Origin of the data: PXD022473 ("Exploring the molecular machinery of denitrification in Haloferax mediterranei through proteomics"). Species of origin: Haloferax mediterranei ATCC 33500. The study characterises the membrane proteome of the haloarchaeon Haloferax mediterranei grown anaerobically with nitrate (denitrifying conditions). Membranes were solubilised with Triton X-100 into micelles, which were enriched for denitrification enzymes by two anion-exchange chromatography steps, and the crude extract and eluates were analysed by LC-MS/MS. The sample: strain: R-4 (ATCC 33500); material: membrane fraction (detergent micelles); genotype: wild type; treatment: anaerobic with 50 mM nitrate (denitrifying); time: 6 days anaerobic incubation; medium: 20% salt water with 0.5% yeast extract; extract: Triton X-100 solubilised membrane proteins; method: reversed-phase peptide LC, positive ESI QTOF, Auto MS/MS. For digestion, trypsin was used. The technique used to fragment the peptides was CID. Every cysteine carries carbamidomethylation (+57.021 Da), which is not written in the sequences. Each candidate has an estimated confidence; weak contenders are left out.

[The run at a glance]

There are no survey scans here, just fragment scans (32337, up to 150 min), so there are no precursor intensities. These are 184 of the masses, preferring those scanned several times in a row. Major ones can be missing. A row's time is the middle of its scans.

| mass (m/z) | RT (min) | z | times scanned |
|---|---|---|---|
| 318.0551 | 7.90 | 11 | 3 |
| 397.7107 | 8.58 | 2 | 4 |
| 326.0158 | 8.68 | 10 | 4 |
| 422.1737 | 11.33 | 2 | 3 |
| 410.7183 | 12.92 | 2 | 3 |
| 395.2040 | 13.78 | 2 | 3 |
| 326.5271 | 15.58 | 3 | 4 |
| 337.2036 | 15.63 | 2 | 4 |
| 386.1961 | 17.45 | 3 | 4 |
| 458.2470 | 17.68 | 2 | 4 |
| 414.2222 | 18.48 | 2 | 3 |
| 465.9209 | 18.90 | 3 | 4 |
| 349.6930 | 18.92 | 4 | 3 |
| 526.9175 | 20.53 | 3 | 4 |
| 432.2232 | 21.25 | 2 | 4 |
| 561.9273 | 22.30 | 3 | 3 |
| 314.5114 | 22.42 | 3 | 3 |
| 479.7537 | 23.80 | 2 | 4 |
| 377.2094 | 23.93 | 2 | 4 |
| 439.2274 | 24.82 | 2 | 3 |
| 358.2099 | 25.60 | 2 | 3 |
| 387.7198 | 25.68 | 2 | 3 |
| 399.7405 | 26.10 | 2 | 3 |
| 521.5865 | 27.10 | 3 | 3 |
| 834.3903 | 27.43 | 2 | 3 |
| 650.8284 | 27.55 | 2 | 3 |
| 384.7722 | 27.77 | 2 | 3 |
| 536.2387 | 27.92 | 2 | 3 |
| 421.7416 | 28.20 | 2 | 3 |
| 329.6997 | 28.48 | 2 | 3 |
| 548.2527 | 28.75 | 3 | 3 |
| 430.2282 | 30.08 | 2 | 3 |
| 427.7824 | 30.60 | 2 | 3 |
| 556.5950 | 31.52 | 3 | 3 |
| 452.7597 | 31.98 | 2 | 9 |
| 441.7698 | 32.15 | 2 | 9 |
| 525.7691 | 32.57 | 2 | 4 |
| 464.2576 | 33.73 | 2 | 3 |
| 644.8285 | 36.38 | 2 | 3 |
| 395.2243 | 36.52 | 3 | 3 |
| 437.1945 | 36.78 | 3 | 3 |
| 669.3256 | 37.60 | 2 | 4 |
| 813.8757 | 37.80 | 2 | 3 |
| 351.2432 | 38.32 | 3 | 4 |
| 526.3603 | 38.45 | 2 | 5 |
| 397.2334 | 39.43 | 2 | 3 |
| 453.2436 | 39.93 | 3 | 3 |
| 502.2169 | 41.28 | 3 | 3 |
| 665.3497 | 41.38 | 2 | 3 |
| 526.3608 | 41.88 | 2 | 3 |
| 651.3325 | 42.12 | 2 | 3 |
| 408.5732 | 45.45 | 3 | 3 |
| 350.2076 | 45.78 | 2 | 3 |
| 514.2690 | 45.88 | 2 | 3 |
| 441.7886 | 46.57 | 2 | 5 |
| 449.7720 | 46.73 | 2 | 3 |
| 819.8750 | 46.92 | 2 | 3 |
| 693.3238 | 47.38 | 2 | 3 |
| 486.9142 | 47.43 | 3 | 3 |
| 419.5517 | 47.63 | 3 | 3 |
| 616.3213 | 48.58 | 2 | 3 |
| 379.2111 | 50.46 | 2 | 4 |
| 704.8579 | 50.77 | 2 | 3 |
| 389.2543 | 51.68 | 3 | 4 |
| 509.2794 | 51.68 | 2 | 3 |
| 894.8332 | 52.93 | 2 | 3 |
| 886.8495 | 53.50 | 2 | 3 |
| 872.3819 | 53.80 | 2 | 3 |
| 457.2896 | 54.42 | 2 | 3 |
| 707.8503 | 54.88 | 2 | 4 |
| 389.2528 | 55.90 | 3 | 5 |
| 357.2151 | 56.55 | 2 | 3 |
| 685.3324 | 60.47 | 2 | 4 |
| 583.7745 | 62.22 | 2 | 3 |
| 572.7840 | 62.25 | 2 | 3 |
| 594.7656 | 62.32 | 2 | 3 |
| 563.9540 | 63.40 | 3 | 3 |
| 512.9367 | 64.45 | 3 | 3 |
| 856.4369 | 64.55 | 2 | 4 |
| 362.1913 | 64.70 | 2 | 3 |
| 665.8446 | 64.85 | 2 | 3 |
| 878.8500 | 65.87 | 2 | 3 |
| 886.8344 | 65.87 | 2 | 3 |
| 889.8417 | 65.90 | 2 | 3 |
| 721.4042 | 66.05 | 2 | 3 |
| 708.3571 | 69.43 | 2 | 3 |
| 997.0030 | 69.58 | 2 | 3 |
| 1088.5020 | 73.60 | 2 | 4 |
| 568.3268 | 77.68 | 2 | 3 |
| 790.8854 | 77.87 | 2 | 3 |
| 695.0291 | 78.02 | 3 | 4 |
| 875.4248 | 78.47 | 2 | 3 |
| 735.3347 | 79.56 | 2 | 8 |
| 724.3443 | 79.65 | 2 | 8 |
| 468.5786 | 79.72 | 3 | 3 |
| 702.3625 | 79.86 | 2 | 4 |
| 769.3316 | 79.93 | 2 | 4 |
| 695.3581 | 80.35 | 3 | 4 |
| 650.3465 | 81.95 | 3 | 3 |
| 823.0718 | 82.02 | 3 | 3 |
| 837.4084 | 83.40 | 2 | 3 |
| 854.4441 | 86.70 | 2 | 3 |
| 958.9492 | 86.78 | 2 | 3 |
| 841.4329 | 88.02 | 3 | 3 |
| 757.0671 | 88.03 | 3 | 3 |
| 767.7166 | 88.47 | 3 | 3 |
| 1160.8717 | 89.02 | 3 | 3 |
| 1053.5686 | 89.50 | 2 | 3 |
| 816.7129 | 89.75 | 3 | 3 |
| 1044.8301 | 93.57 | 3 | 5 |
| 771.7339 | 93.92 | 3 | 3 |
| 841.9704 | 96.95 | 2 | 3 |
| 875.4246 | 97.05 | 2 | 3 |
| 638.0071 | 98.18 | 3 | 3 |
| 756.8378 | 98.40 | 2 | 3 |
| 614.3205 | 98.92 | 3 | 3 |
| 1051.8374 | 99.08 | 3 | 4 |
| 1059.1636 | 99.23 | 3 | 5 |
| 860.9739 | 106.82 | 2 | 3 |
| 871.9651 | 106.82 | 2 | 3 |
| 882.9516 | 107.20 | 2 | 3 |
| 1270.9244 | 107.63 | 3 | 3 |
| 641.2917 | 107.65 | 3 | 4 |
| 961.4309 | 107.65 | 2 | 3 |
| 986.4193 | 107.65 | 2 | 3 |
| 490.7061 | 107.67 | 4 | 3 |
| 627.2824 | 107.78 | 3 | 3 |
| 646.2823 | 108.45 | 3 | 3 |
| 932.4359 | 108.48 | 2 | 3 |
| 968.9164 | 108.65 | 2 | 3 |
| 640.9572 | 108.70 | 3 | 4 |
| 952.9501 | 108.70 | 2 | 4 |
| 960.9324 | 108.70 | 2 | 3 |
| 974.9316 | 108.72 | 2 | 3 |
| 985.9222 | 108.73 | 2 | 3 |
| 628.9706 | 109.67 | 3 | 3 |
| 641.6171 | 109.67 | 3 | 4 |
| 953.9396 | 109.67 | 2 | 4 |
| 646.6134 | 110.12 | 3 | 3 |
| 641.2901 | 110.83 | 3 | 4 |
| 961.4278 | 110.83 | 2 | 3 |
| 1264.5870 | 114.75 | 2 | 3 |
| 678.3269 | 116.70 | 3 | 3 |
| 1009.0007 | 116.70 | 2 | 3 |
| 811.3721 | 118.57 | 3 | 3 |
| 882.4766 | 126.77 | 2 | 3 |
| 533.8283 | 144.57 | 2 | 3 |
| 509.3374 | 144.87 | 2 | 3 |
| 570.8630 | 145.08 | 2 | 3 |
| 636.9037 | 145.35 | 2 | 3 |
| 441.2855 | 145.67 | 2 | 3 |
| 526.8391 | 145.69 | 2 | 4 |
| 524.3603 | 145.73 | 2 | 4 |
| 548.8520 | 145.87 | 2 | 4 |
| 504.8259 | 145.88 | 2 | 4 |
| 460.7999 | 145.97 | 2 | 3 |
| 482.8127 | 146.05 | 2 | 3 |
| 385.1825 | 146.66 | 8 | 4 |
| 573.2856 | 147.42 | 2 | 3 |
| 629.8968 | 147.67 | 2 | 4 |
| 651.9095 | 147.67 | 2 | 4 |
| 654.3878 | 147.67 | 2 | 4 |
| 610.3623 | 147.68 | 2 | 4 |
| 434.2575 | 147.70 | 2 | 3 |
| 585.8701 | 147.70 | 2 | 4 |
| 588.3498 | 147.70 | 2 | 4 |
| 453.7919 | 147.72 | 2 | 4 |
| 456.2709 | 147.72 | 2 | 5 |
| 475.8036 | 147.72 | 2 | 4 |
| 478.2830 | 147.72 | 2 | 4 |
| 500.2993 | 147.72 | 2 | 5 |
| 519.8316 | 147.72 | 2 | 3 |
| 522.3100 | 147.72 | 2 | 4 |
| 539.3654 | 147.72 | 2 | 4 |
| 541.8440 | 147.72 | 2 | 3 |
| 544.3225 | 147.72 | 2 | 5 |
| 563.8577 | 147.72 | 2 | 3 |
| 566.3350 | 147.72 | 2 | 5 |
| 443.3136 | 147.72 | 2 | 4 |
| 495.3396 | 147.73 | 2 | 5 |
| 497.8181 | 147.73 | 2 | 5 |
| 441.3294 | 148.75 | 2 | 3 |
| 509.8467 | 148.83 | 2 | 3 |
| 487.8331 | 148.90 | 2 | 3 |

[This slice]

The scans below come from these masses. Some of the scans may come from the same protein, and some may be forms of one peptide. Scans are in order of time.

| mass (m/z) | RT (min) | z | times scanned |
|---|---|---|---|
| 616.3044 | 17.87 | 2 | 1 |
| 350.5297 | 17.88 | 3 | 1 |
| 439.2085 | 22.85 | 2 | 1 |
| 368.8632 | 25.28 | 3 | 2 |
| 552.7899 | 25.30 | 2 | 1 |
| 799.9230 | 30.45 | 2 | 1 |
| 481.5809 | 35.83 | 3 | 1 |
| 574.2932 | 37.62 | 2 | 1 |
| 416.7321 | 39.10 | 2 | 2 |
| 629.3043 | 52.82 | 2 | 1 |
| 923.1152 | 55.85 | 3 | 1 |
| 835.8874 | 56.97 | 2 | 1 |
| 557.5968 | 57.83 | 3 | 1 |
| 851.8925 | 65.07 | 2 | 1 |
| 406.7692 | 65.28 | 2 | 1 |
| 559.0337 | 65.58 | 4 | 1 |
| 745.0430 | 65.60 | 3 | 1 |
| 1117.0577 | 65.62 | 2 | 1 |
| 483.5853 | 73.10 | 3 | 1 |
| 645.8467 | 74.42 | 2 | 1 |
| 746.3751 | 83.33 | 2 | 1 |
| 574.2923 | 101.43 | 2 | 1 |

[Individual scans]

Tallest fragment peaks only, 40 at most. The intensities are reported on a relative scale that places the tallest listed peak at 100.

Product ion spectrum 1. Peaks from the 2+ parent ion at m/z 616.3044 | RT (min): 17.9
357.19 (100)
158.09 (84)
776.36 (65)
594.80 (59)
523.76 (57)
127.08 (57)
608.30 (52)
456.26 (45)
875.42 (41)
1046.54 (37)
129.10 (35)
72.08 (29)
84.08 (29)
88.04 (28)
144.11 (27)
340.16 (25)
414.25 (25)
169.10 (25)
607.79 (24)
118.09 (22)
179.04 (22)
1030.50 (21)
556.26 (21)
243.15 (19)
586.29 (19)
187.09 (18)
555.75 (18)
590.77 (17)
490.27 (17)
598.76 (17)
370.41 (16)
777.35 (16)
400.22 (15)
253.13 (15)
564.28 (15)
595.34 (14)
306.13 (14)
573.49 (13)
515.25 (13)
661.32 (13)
Peak assignments:
* 661.32 = y6
* 776.36 = y7 +D
* 875.42 = y8 +V
* 1046.54 = y9 +K(carb)
* 523.76 = y9++
* 357.19 = b3 +NAK(carb)
* 456.26 = b4 +V
* 586.29 = y5-H2O
* 515.25 = y9-NH3++
* 340.16 = b3-NH3
* 158.09 = a2
* 607.79 = precursor-NH3++
* 243.15 = internal-AK(carb)
* 72.08 = imm. V
* 88.04 = imm. D
Proposed peptide: NAK(carb)VDGDNVTR
Assignment confidence: low, 40%
Source protein: Large ribosomal subunit protein eL43 (rpl37AR, I3R290), if the peptide is right

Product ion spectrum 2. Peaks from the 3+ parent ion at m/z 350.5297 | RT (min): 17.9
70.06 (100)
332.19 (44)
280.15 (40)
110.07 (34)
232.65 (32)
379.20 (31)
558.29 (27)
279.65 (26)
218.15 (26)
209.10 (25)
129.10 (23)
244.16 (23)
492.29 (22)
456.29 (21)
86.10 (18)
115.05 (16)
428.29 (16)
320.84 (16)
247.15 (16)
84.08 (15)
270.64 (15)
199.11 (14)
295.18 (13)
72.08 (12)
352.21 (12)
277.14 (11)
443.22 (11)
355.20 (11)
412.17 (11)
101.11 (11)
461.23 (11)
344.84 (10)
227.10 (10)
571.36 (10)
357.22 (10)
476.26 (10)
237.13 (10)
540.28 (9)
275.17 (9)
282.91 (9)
Peak assignments:
* 218.15 = y2 +AK
* 275.17 = y3 +G
* 332.19 = y4 +G
* 461.23 = y5 +E
* 558.29 = y6 +P
* 279.65 = y6++
* 379.20 = b4
* 492.29 = b5 +I
* 295.18 = b6++ +P
* 129.10 = y1-H2O
* 443.22 = y5-H2O
* 540.28 = y6-H2O
* 270.64 = y6-H2O++
* 115.05 = internal-GG
* 209.10 = internal-AH
* 237.13 = internal-HV
* 70.06 = imm. P
* 72.08 = imm. V
* 84.08 = imm. K-NH3
* 86.10 = imm. L/I
* 101.11 = imm. K
* 110.07 = imm. H
Proposed peptide: AAHVIPEGGAK
Assignment confidence: high, 99%
Source protein: FAD-dependent oxidoreductase (fixC, I3R5W1)

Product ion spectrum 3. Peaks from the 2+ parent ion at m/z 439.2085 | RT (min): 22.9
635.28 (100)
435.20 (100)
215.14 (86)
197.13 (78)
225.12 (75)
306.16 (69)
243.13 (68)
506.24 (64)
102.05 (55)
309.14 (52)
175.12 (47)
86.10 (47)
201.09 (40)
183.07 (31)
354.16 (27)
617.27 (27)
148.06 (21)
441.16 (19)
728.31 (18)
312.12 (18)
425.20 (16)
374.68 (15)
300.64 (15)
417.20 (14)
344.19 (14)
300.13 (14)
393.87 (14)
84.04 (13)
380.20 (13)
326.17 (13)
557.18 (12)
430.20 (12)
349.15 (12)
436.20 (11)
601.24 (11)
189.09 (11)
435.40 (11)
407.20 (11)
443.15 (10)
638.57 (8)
Peak assignments:
* 175.12 = y1 +R
* 306.16 = y2 +M
* 435.20 = y3 +E
* 506.24 = y4 +A
* 635.28 = y5 +E
* 374.68 = y6++ +I
* 243.13 = b2 +EI
* 617.27 = y5-H2O
* 309.14 = y5-H2O++
* 225.12 = b2-H2O
* 354.16 = b3-H2O
* 425.20 = b4-H2O
* 102.05 = a1
* 215.14 = a2
* 430.20 = precursor-H2O++
* 183.07 = internal-EA-H2O
* 201.09 = internal-EA
* 84.04 = imm. E-H2O
* 86.10 = imm. L/I
Proposed peptide: EIEAEMR
Assignment confidence: high, 99%
Source protein: Large ribosomal subunit protein eL43 (rpl37AR, I3R290)

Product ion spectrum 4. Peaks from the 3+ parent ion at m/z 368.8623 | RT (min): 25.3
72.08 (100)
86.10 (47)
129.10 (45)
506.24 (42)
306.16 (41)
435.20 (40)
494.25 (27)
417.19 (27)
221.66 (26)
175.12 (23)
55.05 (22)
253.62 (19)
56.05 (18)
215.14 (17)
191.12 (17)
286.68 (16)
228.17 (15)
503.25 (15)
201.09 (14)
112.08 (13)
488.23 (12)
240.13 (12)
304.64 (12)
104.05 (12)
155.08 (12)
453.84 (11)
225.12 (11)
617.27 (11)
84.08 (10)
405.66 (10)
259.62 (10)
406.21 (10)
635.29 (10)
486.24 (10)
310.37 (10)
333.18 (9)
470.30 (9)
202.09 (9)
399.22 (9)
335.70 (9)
Against scan 3, the neutral mass is about 227.16 Da heavier. The peaks in common include scan 3's y1, y2, y3, y4 and y5. Moved by the same mass: that scan's b2 to 470.30 (b4 here).
Peak assignments:
* 175.12 = y1 +R
* 306.16 = y2 +M
* 435.20 = y3 +E
* 506.24 = y4 +A
* 253.62 = y4++
* 635.29 = y5 +E
* 503.25 = y8++ +KEI
* 228.17 = b2 +VK
* 470.30 = b4 +EI
* 417.19 = y3-H2O
* 488.23 = y4-H2O
* 617.27 = y5-H2O
* 494.25 = y8-H2O++
* 201.09 = internal-EA
* 72.08 = imm. V
* 86.10 = imm. L/I
* 104.05 = imm. M
Proposed peptide: VKEIEAEMR
Assignment confidence: high, 99%
Source protein: Large ribosomal subunit protein eL43 (rpl37AR, I3R290)

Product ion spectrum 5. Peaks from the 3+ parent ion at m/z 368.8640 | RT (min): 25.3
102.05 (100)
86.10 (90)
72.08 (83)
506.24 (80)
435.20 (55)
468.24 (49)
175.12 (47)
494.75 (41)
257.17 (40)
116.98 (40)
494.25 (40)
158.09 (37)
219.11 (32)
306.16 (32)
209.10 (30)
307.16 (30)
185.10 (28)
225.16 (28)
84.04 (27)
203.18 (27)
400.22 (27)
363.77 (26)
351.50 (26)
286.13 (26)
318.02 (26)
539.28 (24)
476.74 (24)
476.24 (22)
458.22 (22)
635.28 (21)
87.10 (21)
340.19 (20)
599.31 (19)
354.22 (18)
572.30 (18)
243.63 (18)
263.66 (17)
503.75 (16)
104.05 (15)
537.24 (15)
Same precursor as scan 4 and at about the same time. The peaks in common include that scan's y1, y2, y3, y4 and y5.
Peak assignments:
* 175.12 = y1 +R
* 306.16 = y2 +M
* 435.20 = y3 +E
* 506.24 = y4 +A
* 635.28 = y5 +E
* 400.22 = b7++
* 158.09 = y1-NH3
* 209.10 = y3-H2O++
* 494.25 = y8-H2O++
* 72.08 = imm. V
* 84.04 = imm. E-H2O
* 86.10 = imm. L/I
* 102.05 = imm. E
* 104.05 = imm. M
* 494.75 = y8-H2O++ 13C
Proposed peptide: VKEIEAEMR
Assignment confidence: high, 99%
Source protein: Large ribosomal subunit protein eL43 (rpl37AR, I3R290)

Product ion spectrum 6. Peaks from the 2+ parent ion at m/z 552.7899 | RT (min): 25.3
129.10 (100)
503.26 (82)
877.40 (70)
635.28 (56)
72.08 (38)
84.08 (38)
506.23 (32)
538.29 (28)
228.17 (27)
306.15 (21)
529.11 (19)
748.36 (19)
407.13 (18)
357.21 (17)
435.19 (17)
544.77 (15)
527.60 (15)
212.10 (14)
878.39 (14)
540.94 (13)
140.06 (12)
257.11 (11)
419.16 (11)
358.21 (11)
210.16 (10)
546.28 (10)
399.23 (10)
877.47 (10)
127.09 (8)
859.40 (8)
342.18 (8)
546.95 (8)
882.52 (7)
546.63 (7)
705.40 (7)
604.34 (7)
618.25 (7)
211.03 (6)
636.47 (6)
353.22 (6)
The same neutral mass as scan 4, at another charge and at about the same time. The peaks in common include that scan's b2, y2, y3, y4, y5 and y8++.
Peak assignments:
* 306.15 = y2 +MR
* 435.19 = y3 +E
* 506.23 = y4 +A
* 635.28 = y5 +E
* 748.36 = y6 +I
* 877.40 = y7 +E
* 503.26 = y8++ +K
* 228.17 = b2 +VK
* 357.21 = b3 +E
* 618.25 = y5-NH3
* 859.40 = y7-H2O
* 210.16 = b2-H2O
* 72.08 = imm. V
* 84.08 = imm. K-NH3
Proposed peptide: VKEIEAEMR
Assignment confidence: high, 99%
Source protein: Large ribosomal subunit protein eL43 (rpl37AR, I3R290)

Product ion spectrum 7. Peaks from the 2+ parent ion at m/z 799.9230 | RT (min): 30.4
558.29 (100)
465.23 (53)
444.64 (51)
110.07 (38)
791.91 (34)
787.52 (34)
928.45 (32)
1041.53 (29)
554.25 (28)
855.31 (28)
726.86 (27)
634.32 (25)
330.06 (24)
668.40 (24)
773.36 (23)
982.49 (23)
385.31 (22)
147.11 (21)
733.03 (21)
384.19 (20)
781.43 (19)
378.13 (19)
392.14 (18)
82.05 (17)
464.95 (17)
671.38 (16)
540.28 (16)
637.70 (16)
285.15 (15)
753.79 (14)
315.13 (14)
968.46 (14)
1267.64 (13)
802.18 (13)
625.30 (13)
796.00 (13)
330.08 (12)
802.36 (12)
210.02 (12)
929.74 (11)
Compared with scan 2, the neutral mass is about 549.26 Da heavier. Shared peaks include that scan's y6. Shifted by that mass: scan 2's b4 to 928.45 (b8 here), b5 to 1041.53 (b9 here).
Peak assignments:
* 147.11 = y1 +K
* 558.29 = y6
* 671.38 = y7 +I
* 928.45 = b8
* 1041.53 = b9 +I
* 1267.64 = b11 +PE
* 634.32 = b11++
* 726.86 = b14++ +GGA
* 540.28 = y6-H2O
* 315.13 = internal-EGGA
* 110.07 = imm. H
Proposed peptide: RTEYAAHVIPEGGAK
Assignment confidence: fairly high, 85%
Source protein: FAD-dependent oxidoreductase (fixC, I3R5W1)

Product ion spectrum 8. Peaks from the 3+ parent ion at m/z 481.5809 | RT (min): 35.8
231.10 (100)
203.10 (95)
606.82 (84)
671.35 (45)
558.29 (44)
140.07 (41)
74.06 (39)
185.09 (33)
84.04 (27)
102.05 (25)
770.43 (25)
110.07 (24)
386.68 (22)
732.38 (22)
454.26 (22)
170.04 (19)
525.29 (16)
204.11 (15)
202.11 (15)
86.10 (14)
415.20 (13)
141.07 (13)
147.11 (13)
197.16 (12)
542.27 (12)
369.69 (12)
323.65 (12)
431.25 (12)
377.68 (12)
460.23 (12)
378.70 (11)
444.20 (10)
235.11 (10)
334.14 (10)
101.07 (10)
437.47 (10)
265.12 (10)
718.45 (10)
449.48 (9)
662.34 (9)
Peak assignments:
* 147.11 = y1 +K
* 74.06 = y1++
* 558.29 = y6
* 770.43 = y8 +VI
* 454.26 = y9++ +H
* 525.29 = y11++ +AA
* 606.82 = y12++ +Y
* 671.35 = y13++ +E
* 231.10 = b2 +TE
* 386.68 = b7++
* 444.20 = y5-NH3
* 662.34 = y13-H2O++
* 377.68 = b7-H2O++
* 203.10 = a2
* 235.11 = internal-YA
* 86.10 = imm. L/I
* 102.05 = imm. E
* 110.07 = imm. H
* 204.11 = a2 13C
Proposed peptide: TEYAAHVIPEGGAK
Assignment confidence: high, 99%
Source protein: FAD-dependent oxidoreductase (fixC, I3R5W1)

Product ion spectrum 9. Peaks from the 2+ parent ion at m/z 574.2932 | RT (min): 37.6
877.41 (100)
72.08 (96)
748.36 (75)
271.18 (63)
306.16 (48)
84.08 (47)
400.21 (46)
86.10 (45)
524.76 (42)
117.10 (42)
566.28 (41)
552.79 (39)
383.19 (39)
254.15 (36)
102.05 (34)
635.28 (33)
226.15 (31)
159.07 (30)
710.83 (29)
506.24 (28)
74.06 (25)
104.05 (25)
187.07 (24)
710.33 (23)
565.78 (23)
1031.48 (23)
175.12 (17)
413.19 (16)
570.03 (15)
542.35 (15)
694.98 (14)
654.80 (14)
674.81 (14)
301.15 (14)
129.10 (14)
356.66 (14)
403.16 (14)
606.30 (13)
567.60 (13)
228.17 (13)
Relative to scan 5, the neutral mass is about 43.00 Da heavier. The peaks in common include scan 5's y1, y2, y4 and y5.
Peak assignments:
* 175.12 = y1 +R
* 306.16 = y2 +M
* 506.24 = y4 +AE
* 635.28 = y5 +E
* 748.36 = y6 +I
* 877.41 = y7 +E
* 524.76 = y8++ +K(carb)
* 271.18 = b2 +VK(carb)
* 400.21 = b3 +E
* 1031.48 = y8-NH3
* 254.15 = b2-NH3
* 383.19 = b3-NH3
* 565.78 = precursor-NH3++
* 72.08 = imm. V
* 86.10 = imm. L/I
* 102.05 = imm. E
* 104.05 = imm. M
Proposed peptide: VK(carb)EIEAEMR
Assignment confidence: fairly high, 85%
Source protein: Large ribosomal subunit protein eL43 (rpl37AR, I3R290)

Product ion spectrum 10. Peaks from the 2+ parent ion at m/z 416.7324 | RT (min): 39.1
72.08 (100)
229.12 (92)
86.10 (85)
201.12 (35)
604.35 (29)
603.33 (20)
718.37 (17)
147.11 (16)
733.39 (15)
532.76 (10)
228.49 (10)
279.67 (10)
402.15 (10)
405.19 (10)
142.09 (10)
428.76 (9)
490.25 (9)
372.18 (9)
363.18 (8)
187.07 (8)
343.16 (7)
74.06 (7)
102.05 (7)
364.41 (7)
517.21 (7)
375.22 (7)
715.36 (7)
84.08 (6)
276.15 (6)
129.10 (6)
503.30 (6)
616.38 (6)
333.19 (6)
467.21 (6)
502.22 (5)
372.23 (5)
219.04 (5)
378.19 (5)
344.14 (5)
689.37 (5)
Peak assignments:
* 147.11 = y1 +K
* 333.19 = y2 +W
* 503.30 = y4 +GI
* 604.35 = y5 +T
* 733.39 = y6 +E
* 229.12 = b2 +VE
* 201.12 = a2
* 72.08 = imm. V
* 86.10 = imm. L/I
* 102.05 = imm. E
Proposed peptide: VETGIWK
Assignment confidence: high, 98%
Source protein: Large ribosomal subunit protein eL43 (rpl37AR, I3R290)

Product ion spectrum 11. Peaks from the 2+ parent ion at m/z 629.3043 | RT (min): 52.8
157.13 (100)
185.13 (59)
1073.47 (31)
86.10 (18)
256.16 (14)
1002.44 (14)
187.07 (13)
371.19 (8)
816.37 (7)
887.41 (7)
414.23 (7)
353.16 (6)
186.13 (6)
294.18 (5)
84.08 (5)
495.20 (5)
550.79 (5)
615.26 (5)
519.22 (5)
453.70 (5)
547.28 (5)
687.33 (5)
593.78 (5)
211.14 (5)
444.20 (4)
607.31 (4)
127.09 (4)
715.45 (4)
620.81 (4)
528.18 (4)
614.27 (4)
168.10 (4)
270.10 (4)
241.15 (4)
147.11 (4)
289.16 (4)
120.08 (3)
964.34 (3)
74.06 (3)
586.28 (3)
Peak assignments:
* 294.18 = y2 +FK
* 586.28 = y4 +EY
* 687.33 = y5 +T
* 816.37 = y6 +E
* 887.41 = y7 +A
* 1002.44 = y8 +D
* 1073.47 = y9 +A
* 593.78 = y10++ +L
* 185.13 = b2 +AL
* 256.16 = b3 +A
* 371.19 = b4 +D
* 157.13 = a2
* 187.07 = internal-AD
* 84.08 = imm. K-NH3
* 86.10 = imm. L/I
* 120.08 = imm. F
Proposed peptide: ALADAETEYFK
Assignment confidence: high, 99%
Source protein: FAD-dependent oxidoreductase (fixC, I3R5W1)

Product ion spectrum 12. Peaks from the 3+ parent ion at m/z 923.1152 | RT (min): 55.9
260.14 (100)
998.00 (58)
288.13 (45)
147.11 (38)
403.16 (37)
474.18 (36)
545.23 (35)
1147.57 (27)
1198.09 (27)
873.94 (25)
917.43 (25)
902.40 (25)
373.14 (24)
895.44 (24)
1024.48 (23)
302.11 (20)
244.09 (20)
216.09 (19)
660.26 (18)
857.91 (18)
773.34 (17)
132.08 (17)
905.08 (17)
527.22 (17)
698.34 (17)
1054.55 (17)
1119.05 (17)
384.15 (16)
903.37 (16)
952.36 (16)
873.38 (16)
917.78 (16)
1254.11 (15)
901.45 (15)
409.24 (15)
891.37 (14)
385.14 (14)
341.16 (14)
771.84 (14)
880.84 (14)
Peak assignments: none made
Proposed peptide: unidentified

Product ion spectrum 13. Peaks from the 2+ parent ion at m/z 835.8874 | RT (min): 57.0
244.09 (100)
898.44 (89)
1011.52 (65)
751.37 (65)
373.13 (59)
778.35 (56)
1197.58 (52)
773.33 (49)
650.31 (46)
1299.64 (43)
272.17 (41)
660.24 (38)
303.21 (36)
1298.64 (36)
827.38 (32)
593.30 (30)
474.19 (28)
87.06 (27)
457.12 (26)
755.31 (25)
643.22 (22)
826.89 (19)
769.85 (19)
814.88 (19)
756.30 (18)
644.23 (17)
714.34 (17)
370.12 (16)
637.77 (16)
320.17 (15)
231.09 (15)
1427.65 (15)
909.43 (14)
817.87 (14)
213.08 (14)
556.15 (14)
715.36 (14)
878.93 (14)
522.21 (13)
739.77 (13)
Peak assignments:
* 272.17 = y2 +RP
* 593.30 = y5 +GTY
* 751.37 = y7 +TG
* 898.44 = y8 +F
* 1011.52 = y9 +I
* 1197.58 = y11 +GE
* 1298.64 = y12 +T
* 714.34 = y13++ +E
* 244.09 = b2 +NE
* 373.13 = b3 +E
* 474.19 = b4 +T
* 660.24 = b6 +GE
* 773.33 = b7 +I
* 778.35 = b14++
* 643.22 = b6-NH3
* 755.31 = b7-H2O
* 756.30 = b7-NH3
* 769.85 = b14-NH3++
* 87.06 = a1
* 827.38 = precursor-NH3++
* 320.17 = internal-YR
* 1299.64 = y12 13C
Proposed peptide: NEETGEIFTGGTYRP
Assignment confidence: high, 99%
Source protein: Large ribosomal subunit protein eL43 (rpl37AR, I3R290)

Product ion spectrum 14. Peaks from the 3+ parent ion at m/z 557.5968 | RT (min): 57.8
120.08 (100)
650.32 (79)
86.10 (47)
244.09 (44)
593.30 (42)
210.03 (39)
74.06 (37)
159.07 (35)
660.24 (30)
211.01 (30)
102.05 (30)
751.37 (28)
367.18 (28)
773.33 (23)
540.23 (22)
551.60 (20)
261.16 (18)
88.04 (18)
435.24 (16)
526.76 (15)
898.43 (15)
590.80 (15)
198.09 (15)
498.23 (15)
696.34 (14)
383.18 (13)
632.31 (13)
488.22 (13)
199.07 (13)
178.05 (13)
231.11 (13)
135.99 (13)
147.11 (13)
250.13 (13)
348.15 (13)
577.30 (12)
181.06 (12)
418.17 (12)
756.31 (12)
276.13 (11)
Same neutral mass as scan 13, in a different charge state. Shared peaks include scan 13's b2, b6, b7, y5, y7 and y8.
Peak assignments:
* 435.24 = y3 +YRP
* 593.30 = y5 +GT
* 650.32 = y6 +G
* 751.37 = y7 +T
* 898.43 = y8 +F
* 244.09 = b2 +NE
* 660.24 = b6
* 773.33 = b7 +I
* 632.31 = y6-H2O
* 367.18 = y7-H2O++
* 756.31 = b7-NH3
* 159.07 = internal-TG
* 261.16 = internal-IF
* 74.06 = imm. T
* 86.10 = imm. L/I
* 102.05 = imm. E
* 120.08 = imm. F
Proposed peptide: NEETGEIFTGGTYRP
Assignment confidence: high, 99%
Source protein: Large ribosomal subunit protein eL43 (rpl37AR, I3R290)

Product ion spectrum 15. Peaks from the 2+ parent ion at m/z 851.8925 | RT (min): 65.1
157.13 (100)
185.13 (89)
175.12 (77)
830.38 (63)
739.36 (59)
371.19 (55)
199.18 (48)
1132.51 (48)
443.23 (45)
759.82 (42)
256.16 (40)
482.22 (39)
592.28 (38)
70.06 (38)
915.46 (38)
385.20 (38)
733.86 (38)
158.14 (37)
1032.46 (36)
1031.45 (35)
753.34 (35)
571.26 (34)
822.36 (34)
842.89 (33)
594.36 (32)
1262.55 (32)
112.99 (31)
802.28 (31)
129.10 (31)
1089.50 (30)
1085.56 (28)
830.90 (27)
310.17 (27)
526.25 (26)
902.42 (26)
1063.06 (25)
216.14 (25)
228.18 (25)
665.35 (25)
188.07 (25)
Against scan 11, the neutral mass is about 445.18 Da heavier. Recurring here: scan 11's b2, b3 and b4. Moved by the same mass: that scan's y2 to 739.36 (y5 here), y4 to 1031.45 (y7 here), y5 to 1132.51 (y8 here).
Peak assignments:
* 175.12 = y1 +R
* 592.28 = y4 +K(carb)MD
* 739.36 = y5 +F
* 902.42 = y6 +Y
* 1031.45 = y7 +E
* 1132.51 = y8 +T
* 759.82 = y12++
* 185.13 = b2 +AL
* 256.16 = b3 +A
* 371.19 = b4 +D
* 571.26 = b6 +AE
* 157.13 = a2
* 842.89 = precursor-H2O++
* 1032.46 = y7 13C
Proposed peptide: ALADAETEYFK(carb)MDR
Assignment confidence: fairly high, 85%
Source protein: FAD-dependent oxidoreductase (fixC, I3R5W1)

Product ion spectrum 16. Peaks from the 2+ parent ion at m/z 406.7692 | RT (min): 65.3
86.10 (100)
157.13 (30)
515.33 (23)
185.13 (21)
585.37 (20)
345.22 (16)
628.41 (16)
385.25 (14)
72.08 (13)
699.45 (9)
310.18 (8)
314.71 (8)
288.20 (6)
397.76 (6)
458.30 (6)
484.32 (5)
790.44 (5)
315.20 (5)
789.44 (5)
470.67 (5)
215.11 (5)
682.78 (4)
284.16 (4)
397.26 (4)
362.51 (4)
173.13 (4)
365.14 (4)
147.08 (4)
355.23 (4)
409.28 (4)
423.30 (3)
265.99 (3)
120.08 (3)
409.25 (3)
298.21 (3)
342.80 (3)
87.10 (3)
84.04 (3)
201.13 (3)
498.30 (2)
Peak assignments:
* 288.20 = y2 +LR
* 345.22 = y3 +G
* 458.30 = y4 +L
* 515.33 = y5 +G
* 628.41 = y6 +I
* 314.71 = y6++
* 699.45 = y7 +A
* 185.13 = b2 +LA
* 298.21 = b3 +I
* 355.23 = b4 +G
* 498.30 = y5-NH3
* 157.13 = a2
* 397.76 = precursor-H2O++
* 86.10 = imm. L/I
Proposed peptide: LAIGLGLR
Assignment confidence: fairly high, 90%
Source protein: Calcium/sodium antiporter (cacA, I3R2D6)

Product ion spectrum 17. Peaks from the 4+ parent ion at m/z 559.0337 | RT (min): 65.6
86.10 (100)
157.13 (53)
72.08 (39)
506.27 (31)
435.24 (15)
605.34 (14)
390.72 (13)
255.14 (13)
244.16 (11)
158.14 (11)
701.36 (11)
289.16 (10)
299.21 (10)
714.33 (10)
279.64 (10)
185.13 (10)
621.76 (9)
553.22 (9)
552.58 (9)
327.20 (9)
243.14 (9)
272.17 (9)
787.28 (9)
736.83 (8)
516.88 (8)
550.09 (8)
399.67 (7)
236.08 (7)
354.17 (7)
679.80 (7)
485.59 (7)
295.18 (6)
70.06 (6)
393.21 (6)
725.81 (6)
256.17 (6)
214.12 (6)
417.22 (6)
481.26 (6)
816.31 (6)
Peak assignments:
* 272.17 = y2 +PR
* 435.24 = y3 +Y
* 506.27 = y4 +A
* 605.34 = y5 +V
* 185.13 = b2 +AI
* 256.17 = b3 +A
* 327.20 = b4 +A
* 255.14 = y2-NH3
* 417.22 = y3-H2O
* 714.33 = b14-NH3++
* 157.13 = a2
* 299.21 = a4
* 214.12 = internal-AAA
* 243.14 = internal-LE
* 70.06 = imm. P
* 72.08 = imm. V
* 86.10 = imm. L/I
Proposed peptide: AIAAALEDDRSDESALVAYPR
Assignment confidence: fairly high, 90%
Source protein: FAD-dependent oxidoreductase (fixC, I3R5W1)

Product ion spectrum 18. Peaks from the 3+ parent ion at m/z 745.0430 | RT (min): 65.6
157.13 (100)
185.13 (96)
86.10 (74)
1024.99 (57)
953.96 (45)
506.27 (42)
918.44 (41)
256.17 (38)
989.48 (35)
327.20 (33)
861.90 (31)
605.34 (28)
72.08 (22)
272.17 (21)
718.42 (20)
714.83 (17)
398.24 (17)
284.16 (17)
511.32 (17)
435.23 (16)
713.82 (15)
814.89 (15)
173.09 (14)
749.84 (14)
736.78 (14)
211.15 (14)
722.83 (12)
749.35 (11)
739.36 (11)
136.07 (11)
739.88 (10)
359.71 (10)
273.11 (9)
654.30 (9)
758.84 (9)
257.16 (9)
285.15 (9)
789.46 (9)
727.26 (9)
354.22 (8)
The same neutral mass as scan 17, at another charge and at about the same time. Recurring here: that scan's b2, b3, b4, y2, y3, y4 and y5.
Peak assignments:
* 272.17 = y2 +PR
* 435.23 = y3 +Y
* 506.27 = y4 +A
* 605.34 = y5 +V
* 718.42 = y6 +L
* 359.71 = y6++
* 789.46 = y7 +A
* 739.88 = y13++
* 861.90 = y15++ +ED
* 918.44 = y16++ +L
* 953.96 = y17++ +A
* 989.48 = y18++ +A
* 1024.99 = y19++ +A
* 185.13 = b2 +AI
* 256.17 = b3 +A
* 327.20 = b4 +A
* 398.24 = b5 +A
* 511.32 = b6 +L
* 722.83 = b14++
* 814.89 = b16++ +AL
* 713.82 = b14-H2O++
* 749.35 = b15-H2O++
* 749.84 = b15-NH3++
* 157.13 = a2
* 739.36 = precursor-NH3+++
* 72.08 = imm. V
* 86.10 = imm. L/I
* 136.07 = imm. Y
Proposed peptide: AIAAALEDDRSDESALVAYPR
Assignment confidence: high, 99%
Source protein: FAD-dependent oxidoreductase (fixC, I3R5W1)

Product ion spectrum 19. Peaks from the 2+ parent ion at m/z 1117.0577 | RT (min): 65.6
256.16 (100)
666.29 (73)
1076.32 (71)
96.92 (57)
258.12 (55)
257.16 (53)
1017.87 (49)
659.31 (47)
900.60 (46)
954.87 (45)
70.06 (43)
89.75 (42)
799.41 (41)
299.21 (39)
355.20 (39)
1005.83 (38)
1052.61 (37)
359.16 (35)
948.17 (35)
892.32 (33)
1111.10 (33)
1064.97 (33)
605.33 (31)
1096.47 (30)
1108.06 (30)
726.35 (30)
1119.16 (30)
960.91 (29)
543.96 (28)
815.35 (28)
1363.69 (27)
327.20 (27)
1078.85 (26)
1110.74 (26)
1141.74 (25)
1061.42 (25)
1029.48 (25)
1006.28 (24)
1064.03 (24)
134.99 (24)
Same neutral mass as scan 17, in a different charge state and at about the same time. Recurring here: that scan's b3, b4 and y5.
Peak assignments:
* 605.33 = y5
* 1363.69 = y12
* 256.16 = b3 +AIA
* 327.20 = b4 +A
* 1108.06 = precursor-H2O++
* 70.06 = imm. P
Proposed peptide: AIAAALEDDRSDESALVAYPR
Assignment confidence: low, 60%
Source protein: FAD-dependent oxidoreductase (fixC, I3R5W1), if the peptide is right

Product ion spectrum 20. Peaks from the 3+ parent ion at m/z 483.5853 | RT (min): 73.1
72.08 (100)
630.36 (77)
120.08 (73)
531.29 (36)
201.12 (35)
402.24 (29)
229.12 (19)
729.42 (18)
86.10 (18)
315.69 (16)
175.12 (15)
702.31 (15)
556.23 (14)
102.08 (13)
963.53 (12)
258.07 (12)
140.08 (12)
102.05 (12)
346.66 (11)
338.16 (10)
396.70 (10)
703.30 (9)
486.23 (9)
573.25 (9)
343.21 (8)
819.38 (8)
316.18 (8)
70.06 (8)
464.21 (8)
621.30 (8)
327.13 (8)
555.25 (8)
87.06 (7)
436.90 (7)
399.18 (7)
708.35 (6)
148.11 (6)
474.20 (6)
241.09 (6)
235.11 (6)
Peak assignments:
* 175.12 = y1 +R
* 402.24 = y3 +NL
* 531.29 = y4 +E
* 630.36 = y5 +V
* 315.69 = y5++
* 729.42 = y6 +V
* 963.53 = y8 +SF
* 229.12 = b2 +DL
* 486.23 = b4 +EQ
* 573.25 = b5 +S
* 819.38 = b7 +FV
* 555.25 = b5-H2O
* 556.23 = b5-NH3
* 702.31 = b6-H2O
* 703.30 = b6-NH3
* 201.12 = a2
* 235.11 = internal-SF
* 72.08 = imm. V
* 86.10 = imm. L/I
* 87.06 = imm. N
* 102.05 = imm. E
* 120.08 = imm. F
Proposed peptide: DLEQSFVVENLR
Assignment confidence: high, 99%
Source protein: FAD-dependent oxidoreductase (fixC, I3R5W1)

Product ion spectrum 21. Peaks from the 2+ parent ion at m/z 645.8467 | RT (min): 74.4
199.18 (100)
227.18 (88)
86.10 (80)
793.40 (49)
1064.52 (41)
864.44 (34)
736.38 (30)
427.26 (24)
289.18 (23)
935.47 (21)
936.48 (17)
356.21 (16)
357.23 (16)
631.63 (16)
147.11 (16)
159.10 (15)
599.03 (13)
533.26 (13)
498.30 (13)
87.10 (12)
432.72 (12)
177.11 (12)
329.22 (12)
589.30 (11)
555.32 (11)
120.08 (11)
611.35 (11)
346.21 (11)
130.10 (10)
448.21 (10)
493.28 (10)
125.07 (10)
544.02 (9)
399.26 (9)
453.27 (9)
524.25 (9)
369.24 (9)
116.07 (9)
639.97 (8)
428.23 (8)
Peak assignments:
* 147.11 = y1 +K
* 289.18 = y3 +AA
* 346.21 = y4 +G
* 493.28 = y5 +F
* 736.38 = y7 +GW
* 793.40 = y8 +G
* 864.44 = y9 +A
* 432.72 = y9++
* 935.47 = y10 +A
* 1064.52 = y11 +E
* 589.30 = y12++ +L
* 227.18 = b2 +LL
* 356.21 = b3 +E
* 427.26 = b4 +A
* 498.30 = b5 +A
* 555.32 = b6 +G
* 524.25 = y11-NH3++
* 199.18 = a2
* 399.26 = a4
* 86.10 = imm. L/I
Proposed peptide: LLEAAGGWFGAAK
Assignment confidence: high, 99%
Source protein: FAD-dependent oxidoreductase (fixC, I3R5W1)

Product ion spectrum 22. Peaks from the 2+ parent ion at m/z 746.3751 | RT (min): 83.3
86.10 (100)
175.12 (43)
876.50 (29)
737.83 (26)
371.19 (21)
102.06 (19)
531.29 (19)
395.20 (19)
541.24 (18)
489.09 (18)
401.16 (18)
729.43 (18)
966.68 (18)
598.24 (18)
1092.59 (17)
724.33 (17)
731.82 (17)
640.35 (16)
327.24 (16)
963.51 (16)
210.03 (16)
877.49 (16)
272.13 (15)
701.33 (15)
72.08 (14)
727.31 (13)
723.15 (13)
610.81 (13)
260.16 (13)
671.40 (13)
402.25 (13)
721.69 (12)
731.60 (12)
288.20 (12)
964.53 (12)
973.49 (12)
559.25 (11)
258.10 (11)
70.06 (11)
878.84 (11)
Against scan 20, this peptide measures about 43.00 Da heavier. Shared peaks include that scan's y1, y3, y4, y6 and y8. Shifted by that mass: that scan's b2 to 272.13.
Peak assignments:
* 175.12 = y1 +R
* 288.20 = y2 +L
* 402.25 = y3 +N
* 531.29 = y4 +E
* 729.43 = y6 +VV
* 876.50 = y7 +F
* 963.51 = y8 +S
* 610.81 = y10++ +EQ
* 272.13 = b2 +(carb)-DL
* 401.16 = b3 +E
* 598.24 = b5-H2O
* 371.19 = internal-LEQ
* 72.08 = imm. V
* 86.10 = imm. L/I
* 102.06 = imm. E
Proposed peptide: (carb)-DLEQSFVVENLR
Assignment confidence: fairly high, 85%
Source protein: FAD-dependent oxidoreductase (fixC, I3R5W1)

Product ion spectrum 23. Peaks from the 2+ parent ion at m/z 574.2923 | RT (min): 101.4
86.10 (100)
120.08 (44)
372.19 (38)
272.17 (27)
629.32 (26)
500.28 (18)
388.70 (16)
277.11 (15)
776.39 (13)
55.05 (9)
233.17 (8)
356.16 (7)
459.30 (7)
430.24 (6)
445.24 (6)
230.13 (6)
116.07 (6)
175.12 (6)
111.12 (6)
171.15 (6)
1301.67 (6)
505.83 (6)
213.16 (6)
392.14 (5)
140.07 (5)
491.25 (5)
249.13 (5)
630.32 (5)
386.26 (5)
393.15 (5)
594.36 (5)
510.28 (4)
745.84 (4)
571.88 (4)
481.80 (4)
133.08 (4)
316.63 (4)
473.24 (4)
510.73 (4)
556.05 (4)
Peak assignments:
* 175.12 = y1 +R
* 272.17 = y2 +P
* 500.28 = y4 +DL
* 629.32 = y5 +E
* 776.39 = y6 +F
* 388.70 = y6++
* 445.24 = y7++ +L
* 372.19 = b3 +(pyro)-QFL
* 86.10 = imm. L/I
* 120.08 = imm. F
Proposed peptide: (pyro)-QFLFEDLPR
Assignment confidence: high, 99%
Source protein: FAD-dependent oxidoreductase (fixC, I3R5W1)

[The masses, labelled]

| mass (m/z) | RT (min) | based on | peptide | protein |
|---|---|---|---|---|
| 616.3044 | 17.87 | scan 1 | NAK(carb)VDGDNVTR (only a guess) | rpl37AR, if the peptide is right |
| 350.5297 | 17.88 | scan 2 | AAHVIPEGGAK | fixC |
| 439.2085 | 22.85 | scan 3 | EIEAEMR | rpl37AR |
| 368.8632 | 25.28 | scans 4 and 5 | VKEIEAEMR | rpl37AR |
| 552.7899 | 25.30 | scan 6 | VKEIEAEMR | rpl37AR |
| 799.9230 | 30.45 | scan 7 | RTEYAAHVIPEGGAK | fixC |
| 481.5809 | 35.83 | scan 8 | TEYAAHVIPEGGAK | fixC |
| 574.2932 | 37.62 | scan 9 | VK(carb)EIEAEMR | rpl37AR |
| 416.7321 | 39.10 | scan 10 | VETGIWK | rpl37AR |
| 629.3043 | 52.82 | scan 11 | ALADAETEYFK | fixC |
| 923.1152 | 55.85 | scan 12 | unknown | - |
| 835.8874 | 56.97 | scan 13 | NEETGEIFTGGTYRP | rpl37AR |
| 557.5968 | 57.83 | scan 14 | NEETGEIFTGGTYRP | rpl37AR |
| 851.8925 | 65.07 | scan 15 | ALADAETEYFK(carb)MDR | fixC |
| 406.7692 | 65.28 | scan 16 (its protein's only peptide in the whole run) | LAIGLGLR | cacA (rests on one peptide) |
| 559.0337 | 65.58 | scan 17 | AIAAALEDDRSDESALVAYPR | fixC |
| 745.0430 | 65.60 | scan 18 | AIAAALEDDRSDESALVAYPR | fixC |
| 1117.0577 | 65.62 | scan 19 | AIAAALEDDRSDESALVAYPR (uncertain) | fixC, if the peptide is right |
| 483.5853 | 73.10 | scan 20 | DLEQSFVVENLR | fixC |
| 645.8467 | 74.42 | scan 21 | LLEAAGGWFGAAK | fixC |
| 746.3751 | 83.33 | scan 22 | (carb)-DLEQSFVVENLR | fixC |
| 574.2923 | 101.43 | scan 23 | (pyro)-QFLFEDLPR | fixC |

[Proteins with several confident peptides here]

- Scans 2, 7, 8, 11, 15, 17, 18, 20, 21, 22 and 23: 9 peptides of FAD-dependent oxidoreductase (fixC, I3R5W1). These scans cover residues 296-310, 353-385, 399-421 and 435-447 of its 457 residues. Scan 19 may belong here too.
- Scans 3, 4, 5, 6, 9, 10, 13 and 14: 4 peptides of Large ribosomal subunit protein eL43 (rpl37AR, I3R290). These scans cover residues 27-35 and 47-68 of its 89 residues. Scan 1 may belong here too.